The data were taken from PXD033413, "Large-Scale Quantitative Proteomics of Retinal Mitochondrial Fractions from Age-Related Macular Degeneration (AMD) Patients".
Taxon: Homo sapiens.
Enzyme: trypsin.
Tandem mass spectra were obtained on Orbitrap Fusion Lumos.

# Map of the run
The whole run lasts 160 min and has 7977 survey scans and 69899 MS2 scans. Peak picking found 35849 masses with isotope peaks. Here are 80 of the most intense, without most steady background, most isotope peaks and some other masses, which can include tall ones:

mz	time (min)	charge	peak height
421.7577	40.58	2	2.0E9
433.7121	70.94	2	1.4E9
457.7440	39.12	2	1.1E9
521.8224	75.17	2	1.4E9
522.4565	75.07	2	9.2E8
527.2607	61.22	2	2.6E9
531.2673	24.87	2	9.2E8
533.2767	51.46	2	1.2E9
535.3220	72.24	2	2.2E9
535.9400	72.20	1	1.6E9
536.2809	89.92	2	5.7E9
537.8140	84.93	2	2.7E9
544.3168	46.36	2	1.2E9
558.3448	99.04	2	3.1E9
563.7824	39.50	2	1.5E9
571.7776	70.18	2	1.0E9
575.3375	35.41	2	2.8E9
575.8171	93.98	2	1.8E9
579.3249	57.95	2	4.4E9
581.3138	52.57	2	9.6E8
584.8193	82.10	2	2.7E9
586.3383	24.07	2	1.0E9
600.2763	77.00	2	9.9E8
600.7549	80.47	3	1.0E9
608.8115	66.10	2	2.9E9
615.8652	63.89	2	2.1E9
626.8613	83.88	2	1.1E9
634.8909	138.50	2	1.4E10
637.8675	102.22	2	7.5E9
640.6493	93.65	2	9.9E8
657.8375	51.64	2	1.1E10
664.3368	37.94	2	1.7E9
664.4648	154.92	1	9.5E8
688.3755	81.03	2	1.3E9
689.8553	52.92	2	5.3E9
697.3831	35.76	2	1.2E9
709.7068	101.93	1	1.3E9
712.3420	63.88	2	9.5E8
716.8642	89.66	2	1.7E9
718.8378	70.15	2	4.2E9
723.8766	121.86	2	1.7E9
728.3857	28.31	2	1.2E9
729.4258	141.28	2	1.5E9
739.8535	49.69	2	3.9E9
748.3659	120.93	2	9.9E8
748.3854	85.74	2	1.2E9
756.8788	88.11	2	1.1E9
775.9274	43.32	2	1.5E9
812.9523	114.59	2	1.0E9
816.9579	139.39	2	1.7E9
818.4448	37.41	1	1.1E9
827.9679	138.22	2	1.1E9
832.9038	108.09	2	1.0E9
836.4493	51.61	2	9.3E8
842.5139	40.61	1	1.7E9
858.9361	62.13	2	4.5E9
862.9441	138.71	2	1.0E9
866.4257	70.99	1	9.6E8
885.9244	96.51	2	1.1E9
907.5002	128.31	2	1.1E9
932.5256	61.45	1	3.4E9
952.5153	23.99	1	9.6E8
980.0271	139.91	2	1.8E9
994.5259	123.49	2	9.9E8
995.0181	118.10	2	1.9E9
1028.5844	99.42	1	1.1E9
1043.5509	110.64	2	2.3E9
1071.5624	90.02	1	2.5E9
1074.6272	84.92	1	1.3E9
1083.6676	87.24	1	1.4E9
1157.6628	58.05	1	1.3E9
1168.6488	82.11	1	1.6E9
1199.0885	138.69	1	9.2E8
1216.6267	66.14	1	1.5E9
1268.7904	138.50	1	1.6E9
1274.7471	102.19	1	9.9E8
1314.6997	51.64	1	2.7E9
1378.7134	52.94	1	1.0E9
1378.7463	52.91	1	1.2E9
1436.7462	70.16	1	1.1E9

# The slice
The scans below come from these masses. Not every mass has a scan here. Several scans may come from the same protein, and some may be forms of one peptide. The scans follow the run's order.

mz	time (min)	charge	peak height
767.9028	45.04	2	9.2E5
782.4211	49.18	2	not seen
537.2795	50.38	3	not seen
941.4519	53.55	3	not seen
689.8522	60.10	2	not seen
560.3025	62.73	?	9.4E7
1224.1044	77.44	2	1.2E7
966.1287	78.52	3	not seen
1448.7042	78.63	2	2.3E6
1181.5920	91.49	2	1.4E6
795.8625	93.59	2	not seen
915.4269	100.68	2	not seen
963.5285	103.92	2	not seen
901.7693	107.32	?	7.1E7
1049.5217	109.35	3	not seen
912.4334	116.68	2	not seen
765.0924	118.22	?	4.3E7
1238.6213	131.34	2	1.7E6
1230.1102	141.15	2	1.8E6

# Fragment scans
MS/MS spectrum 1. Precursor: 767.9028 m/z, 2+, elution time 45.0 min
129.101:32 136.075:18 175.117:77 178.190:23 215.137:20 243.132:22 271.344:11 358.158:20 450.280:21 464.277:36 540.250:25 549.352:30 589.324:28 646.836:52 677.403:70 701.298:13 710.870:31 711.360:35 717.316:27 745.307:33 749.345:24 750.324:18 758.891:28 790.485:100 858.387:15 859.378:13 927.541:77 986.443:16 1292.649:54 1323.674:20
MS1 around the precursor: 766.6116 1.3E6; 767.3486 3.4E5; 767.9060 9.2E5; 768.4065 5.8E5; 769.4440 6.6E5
What it could be:
1. LEDSYHLQVFKR - confident, 99%
Explained peaks: y6 = 790.485, y7 = 927.541, y1 = 175.117, y5 = 677.403, y10 = 1292.649, y10²⁺ = 646.836, y7²⁺ = 464.277, y11²⁺ = 711.360, b6 = 745.307, y4 = 549.352, y9²⁺ = 589.324, parent-H2O²⁺ = 758.891, a6 = 717.316, b2 = 243.132, y3 = 450.280, a2 = 215.137, b3 = 358.158, imm Y = 136.075, b8 = 986.443, b7 = 858.387

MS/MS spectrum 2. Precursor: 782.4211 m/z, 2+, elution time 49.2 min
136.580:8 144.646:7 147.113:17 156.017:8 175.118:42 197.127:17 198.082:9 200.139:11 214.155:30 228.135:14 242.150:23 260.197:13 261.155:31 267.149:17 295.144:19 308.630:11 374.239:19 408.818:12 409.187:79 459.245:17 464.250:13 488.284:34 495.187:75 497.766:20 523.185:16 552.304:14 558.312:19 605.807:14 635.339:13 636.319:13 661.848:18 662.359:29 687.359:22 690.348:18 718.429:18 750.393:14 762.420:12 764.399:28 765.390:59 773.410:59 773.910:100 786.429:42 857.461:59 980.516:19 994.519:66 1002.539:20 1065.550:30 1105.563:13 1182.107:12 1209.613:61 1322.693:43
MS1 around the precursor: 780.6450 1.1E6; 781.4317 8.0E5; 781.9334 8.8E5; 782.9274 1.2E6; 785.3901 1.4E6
What it could be:
1. QLLGSAHAVEVFHR - confident, 99%
Explained peaks: parent-NH3²⁺ = 773.910, y8 = 994.519, y11 = 1209.613, y7 = 857.461, parent-H2O²⁺ = 773.410, y12 = 1322.693, y6 = 786.429, y1 = 175.118, a2 = 214.155, y9 = 1065.550, b2 = 242.150, y5 = 687.359, y8²⁺ = 497.766, y4 = 558.312, b7-NH3 = 690.348, y12²⁺ = 661.848, y3 = 459.245, b6-H2O = 552.304

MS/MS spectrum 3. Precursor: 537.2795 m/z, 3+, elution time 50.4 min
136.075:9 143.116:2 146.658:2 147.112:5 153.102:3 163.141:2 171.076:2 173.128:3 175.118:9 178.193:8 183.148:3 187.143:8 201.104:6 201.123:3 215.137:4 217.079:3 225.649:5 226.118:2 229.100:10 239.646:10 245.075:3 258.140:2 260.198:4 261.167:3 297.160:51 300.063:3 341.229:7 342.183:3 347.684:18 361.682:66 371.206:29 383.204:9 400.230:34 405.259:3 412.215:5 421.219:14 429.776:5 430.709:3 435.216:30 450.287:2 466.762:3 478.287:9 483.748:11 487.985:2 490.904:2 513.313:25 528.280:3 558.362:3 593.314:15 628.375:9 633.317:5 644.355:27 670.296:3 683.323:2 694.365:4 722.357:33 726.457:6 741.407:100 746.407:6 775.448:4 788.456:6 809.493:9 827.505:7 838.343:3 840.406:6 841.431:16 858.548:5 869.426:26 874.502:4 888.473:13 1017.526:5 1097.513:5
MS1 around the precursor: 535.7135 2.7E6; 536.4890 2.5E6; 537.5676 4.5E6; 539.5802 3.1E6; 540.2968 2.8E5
What it could be:
1. RLAHDEFPMLPQR - confident, 99%
Explained peaks: y6 = 741.407, b6²⁺ = 361.682, b5²⁺ = 297.160, y3 = 400.230, b6 = 722.357, b7²⁺ = 435.216, y6²⁺ = 371.206, y5 = 644.355, b7 = 869.426, y4 = 513.313, a7 = 841.431, b5 = 593.314, y7 = 888.473, b8²⁺ = 483.748, b4²⁺ = 239.646, PM internal = 229.100, y3-NH3 = 383.204, y1 = 175.118, b4 = 478.287, b3 = 341.229, PM-CO internal = 201.104, y8 = 1017.526, b9 = 1097.513, a6 = 694.365, DE internal = 245.075, DE-CO internal = 217.079, PML internal = 342.183, PQ internal = 226.118

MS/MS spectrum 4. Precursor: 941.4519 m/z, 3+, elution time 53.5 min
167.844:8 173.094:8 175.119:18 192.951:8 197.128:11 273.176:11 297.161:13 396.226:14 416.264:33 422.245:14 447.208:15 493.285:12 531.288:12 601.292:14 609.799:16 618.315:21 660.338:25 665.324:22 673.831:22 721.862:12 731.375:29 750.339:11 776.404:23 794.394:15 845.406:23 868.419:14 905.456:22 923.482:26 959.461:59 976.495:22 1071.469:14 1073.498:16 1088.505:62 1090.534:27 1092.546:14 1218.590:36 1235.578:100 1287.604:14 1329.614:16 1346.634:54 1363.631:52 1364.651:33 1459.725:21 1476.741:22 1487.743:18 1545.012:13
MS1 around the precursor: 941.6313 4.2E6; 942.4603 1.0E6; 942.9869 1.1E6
What it could be:
1. (pyro)-QKGTQLHEANQQLQFENNAEDLQR - confident, 99%
Explained peaks: y10 = 1235.578, y9 = 1088.505, y8 = 959.461, b12 = 1346.634, y11 = 1363.631, b11 = 1218.590, y3 = 416.264, y6 = 731.375, b10 = 1090.534, y5 = 660.338, b7 = 776.404, y7 = 845.406, y12 = 1476.741, b8 = 905.456, b12-NH3²⁺ = 665.324, b12²⁺ = 673.831, b9 = 976.495, b13 = 1459.725, y1 = 175.119, b12-NH3 = 1329.614, b10-NH3 = 1073.498, b11²⁺ = 609.799, b14²⁺ = 794.394, y9-NH3 = 1071.469, b11-NH3²⁺ = 601.292, b3 = 297.161, b13-NH3²⁺ = 721.862, y4 = 531.288

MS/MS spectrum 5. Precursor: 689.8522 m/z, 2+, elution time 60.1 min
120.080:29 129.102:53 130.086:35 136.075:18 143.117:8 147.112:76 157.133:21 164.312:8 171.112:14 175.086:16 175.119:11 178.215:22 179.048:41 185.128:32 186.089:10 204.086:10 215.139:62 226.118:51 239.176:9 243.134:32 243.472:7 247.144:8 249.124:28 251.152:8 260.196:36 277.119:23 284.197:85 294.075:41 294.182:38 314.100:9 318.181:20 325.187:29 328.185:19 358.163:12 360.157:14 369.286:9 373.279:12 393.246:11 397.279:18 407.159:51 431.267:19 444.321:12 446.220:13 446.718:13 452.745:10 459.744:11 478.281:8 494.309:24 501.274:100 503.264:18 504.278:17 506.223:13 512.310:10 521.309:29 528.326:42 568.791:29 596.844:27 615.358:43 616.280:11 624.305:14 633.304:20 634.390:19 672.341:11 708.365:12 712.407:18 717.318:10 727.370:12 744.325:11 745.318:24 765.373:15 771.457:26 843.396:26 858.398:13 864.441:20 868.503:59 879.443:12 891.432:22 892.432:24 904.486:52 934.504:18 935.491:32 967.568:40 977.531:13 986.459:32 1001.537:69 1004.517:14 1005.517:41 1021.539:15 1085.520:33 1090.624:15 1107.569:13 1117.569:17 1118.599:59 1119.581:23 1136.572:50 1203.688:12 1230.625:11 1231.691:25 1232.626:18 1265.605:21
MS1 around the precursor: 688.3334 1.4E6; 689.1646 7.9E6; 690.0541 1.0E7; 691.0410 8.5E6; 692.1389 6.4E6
Against scan 1, this peptide measures about 156.10 Da lighter. Shared peaks include that scan's b2, b3, b6, b7 and b8. Moved by the same mass: scan 1's y3 to 294.182 (y2 here), y4 to 393.246 (y3 here), y5 to 521.309 (y4 here), y6 to 634.390 (y5 here), y7 to 771.457 (y6 here).
What it could be:
1. LEDSYHLQVFK - confident, 99%
Explained peaks: y1 = 147.112, a2 = 215.139, y1-H2O = 129.102, y9 = 1136.572, y2 = 294.182, y1-NH3 = 130.086, b9 = 1085.520, b8 = 986.459, b2 = 243.134, y4 = 521.309, imm F = 120.080, y9²⁺ = 568.791, y6 = 771.457, b6 = 745.318, y10 = 1265.605, y10²⁺ = 633.304, y5 = 634.390, imm Y = 136.075, y7 = 934.504, y4-NH3 = 504.278, y8 = 1021.539, y8-NH3 = 1004.517, y10-H2O²⁺ = 624.305, b7 = 858.398, b3 = 358.163, y3 = 393.246, a6 = 717.318

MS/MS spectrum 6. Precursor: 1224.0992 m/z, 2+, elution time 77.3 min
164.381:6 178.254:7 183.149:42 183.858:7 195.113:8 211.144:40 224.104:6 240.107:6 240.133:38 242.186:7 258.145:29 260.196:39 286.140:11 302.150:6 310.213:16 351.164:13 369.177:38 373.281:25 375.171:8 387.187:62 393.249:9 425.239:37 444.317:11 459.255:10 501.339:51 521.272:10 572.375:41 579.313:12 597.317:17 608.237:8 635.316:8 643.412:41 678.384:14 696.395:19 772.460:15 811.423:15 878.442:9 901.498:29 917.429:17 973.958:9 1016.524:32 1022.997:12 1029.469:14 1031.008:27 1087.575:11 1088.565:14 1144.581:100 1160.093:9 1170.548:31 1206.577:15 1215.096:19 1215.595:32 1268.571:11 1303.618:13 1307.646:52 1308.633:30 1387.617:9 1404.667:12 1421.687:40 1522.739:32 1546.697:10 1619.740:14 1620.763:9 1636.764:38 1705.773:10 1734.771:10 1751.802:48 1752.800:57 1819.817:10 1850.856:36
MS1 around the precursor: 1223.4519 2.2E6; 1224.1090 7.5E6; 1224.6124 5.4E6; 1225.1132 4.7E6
What it could be:
1. EKEPIVDNTNYGADEEAAGALLK - confident, 99%
Explained peaks: y12 = 1144.581, b3 = 387.187, y17 isotope = 1752.800, y13 = 1307.646, y5 = 501.339, y17 = 1751.802, PI-CO internal = 183.149, y6 = 572.375, y7 = 643.412, PI internal = 211.144, y14 = 1421.687, y2 = 260.196, b3-H2O = 369.177, y16 = 1636.764, b2-H2O = 240.133, PIVD internal = 425.239, y18 = 1850.856, y10 = 1016.524, y15 = 1522.739, parent-NH3²⁺ = 1215.595, b2 = 258.145, y9 = 901.498, y20²⁺ = 1031.008, y3 = 373.281, b6 = 696.395, parent-H2O²⁺ = 1215.096, y18-NH3²⁺ = 917.429, b5 = 597.317, PIV internal = 310.213, y8 = 772.460, b7 = 811.423, b6-H2O = 678.384, y16-NH3 = 1619.740, b11 = 1303.618, b5-H2O = 579.313, y14-NH3 = 1404.667, y4 = 444.317, b14 = 1546.697, y17-NH3 = 1734.771, y2-H2O = 242.186

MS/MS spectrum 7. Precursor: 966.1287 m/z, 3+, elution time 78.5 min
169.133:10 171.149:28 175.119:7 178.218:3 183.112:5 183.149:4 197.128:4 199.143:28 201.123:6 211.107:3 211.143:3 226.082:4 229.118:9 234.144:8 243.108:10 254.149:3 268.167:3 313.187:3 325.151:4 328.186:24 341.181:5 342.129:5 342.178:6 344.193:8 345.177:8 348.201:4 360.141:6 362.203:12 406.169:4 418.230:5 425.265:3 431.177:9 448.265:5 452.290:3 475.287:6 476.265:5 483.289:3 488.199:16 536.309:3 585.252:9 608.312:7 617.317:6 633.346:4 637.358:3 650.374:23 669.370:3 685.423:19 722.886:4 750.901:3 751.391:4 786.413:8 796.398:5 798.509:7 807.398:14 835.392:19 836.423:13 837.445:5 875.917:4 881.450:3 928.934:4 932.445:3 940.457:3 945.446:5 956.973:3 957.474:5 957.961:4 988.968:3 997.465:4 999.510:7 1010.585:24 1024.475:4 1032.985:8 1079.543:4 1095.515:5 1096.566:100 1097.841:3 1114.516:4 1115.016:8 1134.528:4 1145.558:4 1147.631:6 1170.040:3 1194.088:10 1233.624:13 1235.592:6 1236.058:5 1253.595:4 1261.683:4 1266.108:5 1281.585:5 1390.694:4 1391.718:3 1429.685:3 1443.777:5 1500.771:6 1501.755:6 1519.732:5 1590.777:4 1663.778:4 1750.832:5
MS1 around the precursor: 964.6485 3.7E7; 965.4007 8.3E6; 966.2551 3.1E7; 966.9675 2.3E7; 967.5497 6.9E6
What it could be:
1. VVEVNQYANEC(cam)AEENHPDLPLIQSK - confident, 99%
Explained peaks: a2 = 171.149, b2 = 199.143, y9 = 1010.585, b3 = 328.186, y6 = 685.423, y3 = 362.203, y2 = 234.144, y3-NH3 = 345.177, y18²⁺ = 1032.985, y3-H2O = 344.193, y19²⁺ isotope = 1115.016, y7 = 798.509, y4 = 475.287, VNQ internal = 342.178, y13-H2O = 1501.755, y15 = 1750.832, y8-H2O²⁺ = 448.265, y11 = 1261.683, NQY internal = 406.169, y18-NH3²⁺ = 1024.475, y13-H2O²⁺ = 751.391, y17²⁺ = 997.465, y19²⁺ = 1114.516, y15²⁺ = 875.917, y20-NH3²⁺ = 1170.040, PDLPL internal = 536.309

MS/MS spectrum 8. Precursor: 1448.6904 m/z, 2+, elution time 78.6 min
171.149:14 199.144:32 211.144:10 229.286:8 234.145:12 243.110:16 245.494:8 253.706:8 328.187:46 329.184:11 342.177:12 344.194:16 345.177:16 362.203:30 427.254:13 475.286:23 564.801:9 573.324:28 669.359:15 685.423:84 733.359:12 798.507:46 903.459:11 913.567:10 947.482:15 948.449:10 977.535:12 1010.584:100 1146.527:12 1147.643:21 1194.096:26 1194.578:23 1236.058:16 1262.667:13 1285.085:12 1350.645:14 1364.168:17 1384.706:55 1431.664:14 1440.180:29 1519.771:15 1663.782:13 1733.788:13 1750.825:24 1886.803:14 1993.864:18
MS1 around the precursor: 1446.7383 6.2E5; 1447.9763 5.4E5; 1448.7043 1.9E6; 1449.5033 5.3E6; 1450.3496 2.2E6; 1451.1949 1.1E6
Same neutral mass as scan 7, at another charge and at about the same time. The peaks in common include that scan's b3, y2, y3, y4, y6, y7, y9 and y15.
What it could be:
1. VVEVNQYANEC(cam)AEENHPDLPLIQSK - confident, 99%
Explained peaks: y9 = 1010.584, y6 = 685.423, b3 = 328.187, y7 = 798.507, b2 = 199.144, y3 = 362.203, parent-NH3²⁺ = 1440.180, y15 = 1750.825, y4 = 475.286, y10 = 1147.643, y3-NH3 = 345.177, NQ internal = 243.110, y3-H2O = 344.194, y13 = 1519.771, b6 = 669.359, a2 = 171.149, b16 = 1886.803, y15-NH3 = 1733.788, b4 = 427.254, y2 = 234.145, y22²⁺ = 1285.085, b10 = 1146.527, VNQ internal = 342.177, IQS internal = 329.184, b8 = 903.459, LP internal = 211.144

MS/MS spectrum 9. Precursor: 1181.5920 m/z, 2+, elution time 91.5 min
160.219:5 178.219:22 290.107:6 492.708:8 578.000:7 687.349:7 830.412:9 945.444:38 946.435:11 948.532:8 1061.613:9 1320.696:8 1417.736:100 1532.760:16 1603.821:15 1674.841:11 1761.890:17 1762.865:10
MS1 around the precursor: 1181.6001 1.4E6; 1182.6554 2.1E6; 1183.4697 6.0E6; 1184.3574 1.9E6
What it could be:
1. KC(cam)QALSAADPGSDLFSVQALQR - fairly confident, 90%
Explained peaks: y13 = 1417.736, b9 = 945.444, y17 = 1761.890, y14 = 1532.760, y15 = 1603.821, y16 = 1674.841, b8 = 830.412, y9 = 1061.613, y12 = 1320.696, y8 = 948.532

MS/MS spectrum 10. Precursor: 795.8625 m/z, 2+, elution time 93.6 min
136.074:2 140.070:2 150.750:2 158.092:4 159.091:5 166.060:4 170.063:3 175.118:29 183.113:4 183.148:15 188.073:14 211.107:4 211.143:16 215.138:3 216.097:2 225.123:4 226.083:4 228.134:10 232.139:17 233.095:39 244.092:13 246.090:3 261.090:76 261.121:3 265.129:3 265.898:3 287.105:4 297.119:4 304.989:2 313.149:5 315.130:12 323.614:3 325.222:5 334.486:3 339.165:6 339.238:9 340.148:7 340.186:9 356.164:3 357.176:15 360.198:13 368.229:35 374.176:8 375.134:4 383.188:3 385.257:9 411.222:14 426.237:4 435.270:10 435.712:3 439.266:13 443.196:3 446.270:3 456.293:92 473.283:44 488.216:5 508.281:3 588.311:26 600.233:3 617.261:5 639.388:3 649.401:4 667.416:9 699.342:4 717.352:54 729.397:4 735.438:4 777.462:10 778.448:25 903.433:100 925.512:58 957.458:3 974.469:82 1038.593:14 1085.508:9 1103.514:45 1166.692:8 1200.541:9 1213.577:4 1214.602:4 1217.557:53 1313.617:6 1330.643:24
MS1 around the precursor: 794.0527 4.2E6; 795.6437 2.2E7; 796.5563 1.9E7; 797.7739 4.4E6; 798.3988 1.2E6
What it could be:
1. MELNEAWEDLQGR - confident, 99%
Explained peaks: y7 = 903.433, y8 = 974.469, b2 = 261.090, y6 = 717.352, y10 = 1217.557, y9 = 1103.514, y4 = 473.283, a2 = 233.095, y1 = 175.118, y5 = 588.311, y11 = 1330.643, y2 = 232.139, ELN internal = 357.176, NE internal = 244.092, y3 = 360.198, NEA internal = 315.130, LN internal = 228.134, y10-NH3 = 1200.541, y9-H2O = 1085.508, b3 = 374.176, y11-NH3 = 1313.617, ELN-H2O internal = 339.165, imm W = 159.091, b5 = 617.261, b4 = 488.216, NEA-H2O internal = 297.119, NE-H2O internal = 226.083, y1-NH3 = 158.092, y6-H2O = 699.342, b3-H2O = 356.164, b5-NH3 = 600.233, NE-CO internal = 216.097

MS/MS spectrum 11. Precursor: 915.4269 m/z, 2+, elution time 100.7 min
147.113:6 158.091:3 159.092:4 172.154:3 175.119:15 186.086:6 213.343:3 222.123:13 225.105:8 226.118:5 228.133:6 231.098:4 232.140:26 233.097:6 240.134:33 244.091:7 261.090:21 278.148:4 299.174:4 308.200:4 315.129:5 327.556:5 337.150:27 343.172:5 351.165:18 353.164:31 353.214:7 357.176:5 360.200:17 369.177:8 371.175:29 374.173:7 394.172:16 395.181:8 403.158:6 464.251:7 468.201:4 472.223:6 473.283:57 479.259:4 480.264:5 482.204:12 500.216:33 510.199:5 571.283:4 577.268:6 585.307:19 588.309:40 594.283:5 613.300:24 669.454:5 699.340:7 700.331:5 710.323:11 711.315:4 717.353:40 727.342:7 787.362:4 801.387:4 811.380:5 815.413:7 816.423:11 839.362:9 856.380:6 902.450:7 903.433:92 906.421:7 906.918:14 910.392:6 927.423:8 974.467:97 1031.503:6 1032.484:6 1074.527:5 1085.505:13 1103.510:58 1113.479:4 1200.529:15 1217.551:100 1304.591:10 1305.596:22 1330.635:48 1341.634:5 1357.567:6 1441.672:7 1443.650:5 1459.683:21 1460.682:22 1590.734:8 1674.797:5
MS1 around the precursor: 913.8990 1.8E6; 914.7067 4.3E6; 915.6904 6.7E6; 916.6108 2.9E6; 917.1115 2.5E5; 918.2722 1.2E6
Relative to scan 10, this peptide measures about 239.13 Da heavier. Recurring here: that scan's y4, y5, y6, y7, y8, y9, y10 and y11. Moved by the same mass: that scan's b2 to 500.216 (b4 here), b3 to 613.300 (b5 here), b4 to 727.342 (b6 here), b5 to 856.380 (b7 here).
What it could be:
1. (pyro)-QKMELNEAWEDLQGR - confident, 99%
Explained peaks: y10 = 1217.551, y8 = 974.467, y7 = 903.433, y9 = 1103.510, y4 = 473.283, y11 = 1330.635, y5 = 588.309, y6 = 717.353, b4 = 500.216, b2 = 240.134, b3-H2O = 353.164, b3 = 371.175, y2 = 232.140, b5 = 613.300, y12 isotope = 1460.682, ME internal = 261.090, y12 = 1459.683, a5 = 585.307, y3 = 360.200, y1 = 175.119, y10-NH3 = 1200.529, parent-NH3²⁺ = 906.918, y9-H2O = 1085.505, b2-H2O = 222.123, b4-H2O = 482.204, b6-NH3 = 710.323, b7-NH3 = 839.362, b8 = 927.423, parent-H2O²⁺ = 906.421, MEL internal = 374.173, y6-H2O = 699.340, b6 = 727.342, NE internal = 244.091, y12-H2O = 1441.672, b7 = 856.380, QG internal = 186.086, b8-NH3 = 910.392, a4 = 472.223, b11 = 1357.567, ME-CO internal = 233.097, LN internal = 228.133, y3-NH3 = 343.172, NEA internal = 315.129, y6-NH3 = 700.331, ELN internal = 357.176, imm W = 159.092, y5-NH3 = 571.283, LQG internal = 299.174, y1-NH3 = 158.091

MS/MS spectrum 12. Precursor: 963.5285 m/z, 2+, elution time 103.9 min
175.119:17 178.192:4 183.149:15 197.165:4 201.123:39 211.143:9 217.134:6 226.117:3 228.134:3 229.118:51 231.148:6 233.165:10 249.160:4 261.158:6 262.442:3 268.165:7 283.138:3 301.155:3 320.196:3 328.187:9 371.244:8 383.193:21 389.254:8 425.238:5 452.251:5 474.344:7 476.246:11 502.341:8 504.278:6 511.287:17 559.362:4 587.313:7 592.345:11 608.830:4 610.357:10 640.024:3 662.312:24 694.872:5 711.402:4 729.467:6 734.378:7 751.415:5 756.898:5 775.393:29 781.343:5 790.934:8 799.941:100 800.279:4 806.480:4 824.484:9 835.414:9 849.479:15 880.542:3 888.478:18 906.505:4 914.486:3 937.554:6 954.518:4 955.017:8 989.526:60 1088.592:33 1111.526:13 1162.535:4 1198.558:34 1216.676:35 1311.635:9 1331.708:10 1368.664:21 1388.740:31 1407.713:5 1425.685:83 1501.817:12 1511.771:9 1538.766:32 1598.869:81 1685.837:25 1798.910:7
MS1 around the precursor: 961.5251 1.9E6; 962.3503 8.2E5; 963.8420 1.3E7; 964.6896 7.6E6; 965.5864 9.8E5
What it could be:
1. DLVPLGDKVTILGETAER - confident, 99%
Explained peaks: y15²⁺ = 799.941, y15 = 1598.869, y9 = 989.526, b2 = 229.118, a2 = 201.123, y11 = 1216.676, y10 = 1088.592, y13 = 1388.740, y7 = 775.393, y6 = 662.312, PLGD internal = 383.193, y8 = 888.478, b10-NH3²⁺ = 511.287, y1 = 175.119, y16²⁺ = 849.479, PL-CO internal = 183.149, y14 = 1501.817, y4 = 476.246, y12 = 1331.708, PLGDKV internal = 610.357, b3 = 328.187, PL internal = 211.143, parent-NH3²⁺ = 955.017, y15-H2O²⁺ = 790.934, PLG internal = 268.165, y13²⁺ = 694.872, y14²⁺ = 751.415, b4 = 425.238, parent-H2O²⁺ = 954.518
Another precursor seems to contribute: KLFIGGLSFETTEESLR, 2+, precursor 964.01. Ions: b3 = 389.254, b4 = 502.341, y4 = 504.278, b5 = 559.362, b7 = 729.467, y7 = 835.414, y9 = 1111.526, y10 = 1198.558, y11 = 1311.635, y12 = 1368.664, y13 = 1425.685, y14 = 1538.766, y15 = 1685.837, y16 = 1798.910

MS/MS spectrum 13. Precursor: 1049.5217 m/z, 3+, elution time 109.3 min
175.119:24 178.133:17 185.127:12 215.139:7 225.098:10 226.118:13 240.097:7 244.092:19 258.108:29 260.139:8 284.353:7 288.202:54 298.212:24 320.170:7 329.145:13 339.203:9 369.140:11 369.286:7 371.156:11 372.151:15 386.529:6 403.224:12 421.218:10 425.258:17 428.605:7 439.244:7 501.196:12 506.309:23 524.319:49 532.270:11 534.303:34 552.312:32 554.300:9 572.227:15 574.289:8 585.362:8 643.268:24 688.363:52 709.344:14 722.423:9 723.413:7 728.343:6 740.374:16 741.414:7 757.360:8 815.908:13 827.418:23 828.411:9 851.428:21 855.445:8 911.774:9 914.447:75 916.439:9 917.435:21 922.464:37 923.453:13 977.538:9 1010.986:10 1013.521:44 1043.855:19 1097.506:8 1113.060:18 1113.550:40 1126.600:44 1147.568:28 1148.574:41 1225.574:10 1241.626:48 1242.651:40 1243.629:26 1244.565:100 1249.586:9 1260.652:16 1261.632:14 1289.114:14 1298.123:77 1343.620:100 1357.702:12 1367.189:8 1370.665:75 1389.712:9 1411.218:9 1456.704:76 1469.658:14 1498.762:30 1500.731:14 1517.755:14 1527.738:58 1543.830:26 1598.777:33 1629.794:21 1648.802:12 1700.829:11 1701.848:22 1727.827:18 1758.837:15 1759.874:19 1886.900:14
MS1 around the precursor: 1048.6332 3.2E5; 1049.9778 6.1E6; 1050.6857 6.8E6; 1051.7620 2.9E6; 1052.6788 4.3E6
What it could be:
1. LTLSHPSDAPQIQEMKEDLVSSWEHIR - confident, 99%
Explained peaks: y22²⁺ = 1298.123, y7 = 914.447, y11 = 1370.665, y2 = 288.202, a5 = 524.319, y10 = 1241.626, y8 = 1013.521, y9 = 1126.600, y19²⁺ = 1148.574, b12-H2O = 1242.651, b9 = 922.464, b5-H2O = 534.303, b5 = 552.312, y12 = 1498.762, QE internal = 258.108, b11 = 1147.568, b12-NH3 = 1243.629, y1 = 175.119, y6 = 827.418, y13 = 1629.794, b8 = 851.428, parent-NH3³⁺ = 1043.855, b16-NH3 = 1759.874, y18²⁺ = 1113.060, y3 = 425.258, b12 = 1260.652, y5 = 740.374, y14 = 1758.837, b14 = 1517.755, y15 = 1886.900, y22-H2O²⁺ = 1289.114, b14-NH3 = 1500.731, PQ internal = 226.118, b15-H2O²⁺ = 815.908, b15 = 1648.802, PSDA internal = 371.156, SH internal = 225.098, b18²⁺ = 1010.986, y21²⁺ = 1249.586, PQI internal = 339.203, y4 = 554.300, b11²⁺ = 574.289, b2 = 215.139, QE-H2O internal = 240.097

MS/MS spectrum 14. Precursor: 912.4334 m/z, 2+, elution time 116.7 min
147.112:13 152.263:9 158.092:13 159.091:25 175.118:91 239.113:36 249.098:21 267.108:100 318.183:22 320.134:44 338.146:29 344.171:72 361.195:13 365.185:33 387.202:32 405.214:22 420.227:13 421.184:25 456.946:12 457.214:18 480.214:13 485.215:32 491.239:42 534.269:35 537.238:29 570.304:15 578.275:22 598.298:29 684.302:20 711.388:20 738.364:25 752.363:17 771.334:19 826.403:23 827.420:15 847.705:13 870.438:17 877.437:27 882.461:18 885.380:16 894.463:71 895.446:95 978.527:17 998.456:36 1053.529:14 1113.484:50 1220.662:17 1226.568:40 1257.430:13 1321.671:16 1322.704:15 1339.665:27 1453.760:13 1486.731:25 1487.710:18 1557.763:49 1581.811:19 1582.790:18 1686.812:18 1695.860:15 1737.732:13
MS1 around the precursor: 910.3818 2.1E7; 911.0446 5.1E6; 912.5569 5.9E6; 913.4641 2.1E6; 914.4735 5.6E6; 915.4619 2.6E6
What it could be:
1. HEAFLLDLNSFGDSMK - confident, 99%
Explained peaks: b2 = 267.108, y10 = 1113.484, y14 = 1557.763, b3-H2O = 320.134, y11 = 1226.568, a2 = 239.113, y9 = 998.456, y3 = 365.185, b4 = 485.215, b5 = 598.298, y5 = 537.238, b3 = 338.146, y12 = 1339.665, y13 = 1486.731, b7 = 826.403, b2-H2O = 249.098, y6 = 684.302, b6 = 711.388, y7 = 771.334, y15 = 1686.812, y12-H2O = 1321.671, y8 = 885.380, a5 = 570.304, b9 = 1053.529, y4 = 480.214, y1 = 147.112

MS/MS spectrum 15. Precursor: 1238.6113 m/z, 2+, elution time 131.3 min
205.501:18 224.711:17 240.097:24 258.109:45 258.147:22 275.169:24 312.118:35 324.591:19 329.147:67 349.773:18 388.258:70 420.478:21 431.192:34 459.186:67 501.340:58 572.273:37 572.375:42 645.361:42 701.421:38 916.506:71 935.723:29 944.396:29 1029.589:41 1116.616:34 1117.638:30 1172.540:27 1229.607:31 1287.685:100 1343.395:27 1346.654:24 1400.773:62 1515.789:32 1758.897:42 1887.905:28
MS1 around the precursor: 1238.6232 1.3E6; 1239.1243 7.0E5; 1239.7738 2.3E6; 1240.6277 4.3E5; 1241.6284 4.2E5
What it could be:
1. QEAFLENEDLGNSLGSAEALLQK - confident, 99%
Explained peaks: y13 = 1287.685, y9 = 916.506, y3 = 388.258, b4-NH3 = 459.186, b3 = 329.147, y14 = 1400.773, y4 = 501.340, b2 = 258.109, y17 = 1758.897, y5 = 572.375, y10 = 1029.589, y6 = 701.421, b5-NH3 = 572.273, b3-NH3 = 312.118, y11 = 1116.616, y15 = 1515.789, parent-H2O²⁺ = 1229.607, b8-NH3 = 944.396, y18 = 1887.905, b2-H2O = 240.097, y2 = 275.169, y2-NH3 = 258.147

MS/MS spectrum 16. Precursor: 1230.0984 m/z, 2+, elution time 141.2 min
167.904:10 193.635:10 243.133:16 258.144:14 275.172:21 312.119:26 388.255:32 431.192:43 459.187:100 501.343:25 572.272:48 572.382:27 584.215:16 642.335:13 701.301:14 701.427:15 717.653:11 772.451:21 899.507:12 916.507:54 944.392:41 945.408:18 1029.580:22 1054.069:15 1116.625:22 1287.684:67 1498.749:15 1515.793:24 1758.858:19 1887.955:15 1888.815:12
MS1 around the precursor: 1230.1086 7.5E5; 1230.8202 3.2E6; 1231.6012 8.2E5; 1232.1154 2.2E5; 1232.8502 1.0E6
Relative to scan 15, the neutral mass is about 17.03 Da lighter. Shared peaks include that scan's y4, y5, y6, y9, y10, y11, y13 and y15. Moved by the same mass: that scan's b3 to 312.119.
What it could be:
1. (pyro)-QEAFLENEDLGNSLGSAEALLQK - confident, 99%
Explained peaks: b4 = 459.187, y13 = 1287.684, y9 = 916.507, b5 = 572.272, a4 = 431.192, b8 = 944.392, y3 = 388.255, y5 = 572.382, b3 = 312.119, y4 = 501.343, y15 = 1515.793, y11 = 1116.625, y10 = 1029.580, y2 = 275.172, y7 = 772.451, y17 = 1758.858, LE internal = 243.133, y6 = 701.427, y18 = 1887.955, y15-NH3 = 1498.749, b6 = 701.301, y2-NH3 = 258.144

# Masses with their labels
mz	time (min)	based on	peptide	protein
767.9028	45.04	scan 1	LEDSYHLQVFKR	SPTA1
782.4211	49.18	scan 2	QLLGSAHAVEVFHR	SPTA1
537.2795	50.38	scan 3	RLAHDEFPMLPQR	SPTA1
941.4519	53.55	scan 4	(pyro)-QKGTQLHEANQQLQFENNAEDLQR	SPTA1
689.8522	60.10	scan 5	LEDSYHLQVFK	SPTA1
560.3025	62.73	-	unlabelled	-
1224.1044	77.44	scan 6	EKEPIVDNTNYGADEEAAGALLK	SPTA1
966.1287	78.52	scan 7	VVEVNQYANEC(cam)AEENHPDLPLIQSK	SPTA1
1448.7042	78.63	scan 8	VVEVNQYANEC(cam)AEENHPDLPLIQSK	SPTA1
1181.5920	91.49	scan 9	KC(cam)QALSAADPGSDLFSVQALQR	SPTA1
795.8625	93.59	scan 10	MELNEAWEDLQGR	SPTA1
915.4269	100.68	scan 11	(pyro)-QKMELNEAWEDLQGR	SPTA1
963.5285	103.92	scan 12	DLVPLGDKVTILGETAER	SPTA1
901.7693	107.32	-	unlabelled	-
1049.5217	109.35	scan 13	LTLSHPSDAPQIQEMKEDLVSSWEHIR	SPTA1
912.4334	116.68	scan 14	HEAFLLDLNSFGDSMK	SPTA1
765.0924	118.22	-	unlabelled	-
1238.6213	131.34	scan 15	QEAFLENEDLGNSLGSAEALLQK	SPTA1
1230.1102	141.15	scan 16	(pyro)-QEAFLENEDLGNSLGSAEALLQK	SPTA1

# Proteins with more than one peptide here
- Scans 1, 2, 3, 4, 5, 6, 7, 8, 9, 10, 11, 12, 13, 14, 15 and 16: 14 peptides of Spectrin alpha chain, erythrocytic 1 (SPTA1, P02549). These scans cover residues 49-60, 214-238, 330-356, 495-517, 678-701, 917-939, 941-956, 1033-1045, 1177-1190, 1202-1223, 1231-1248 and 1263-1277 of its 2419 residues.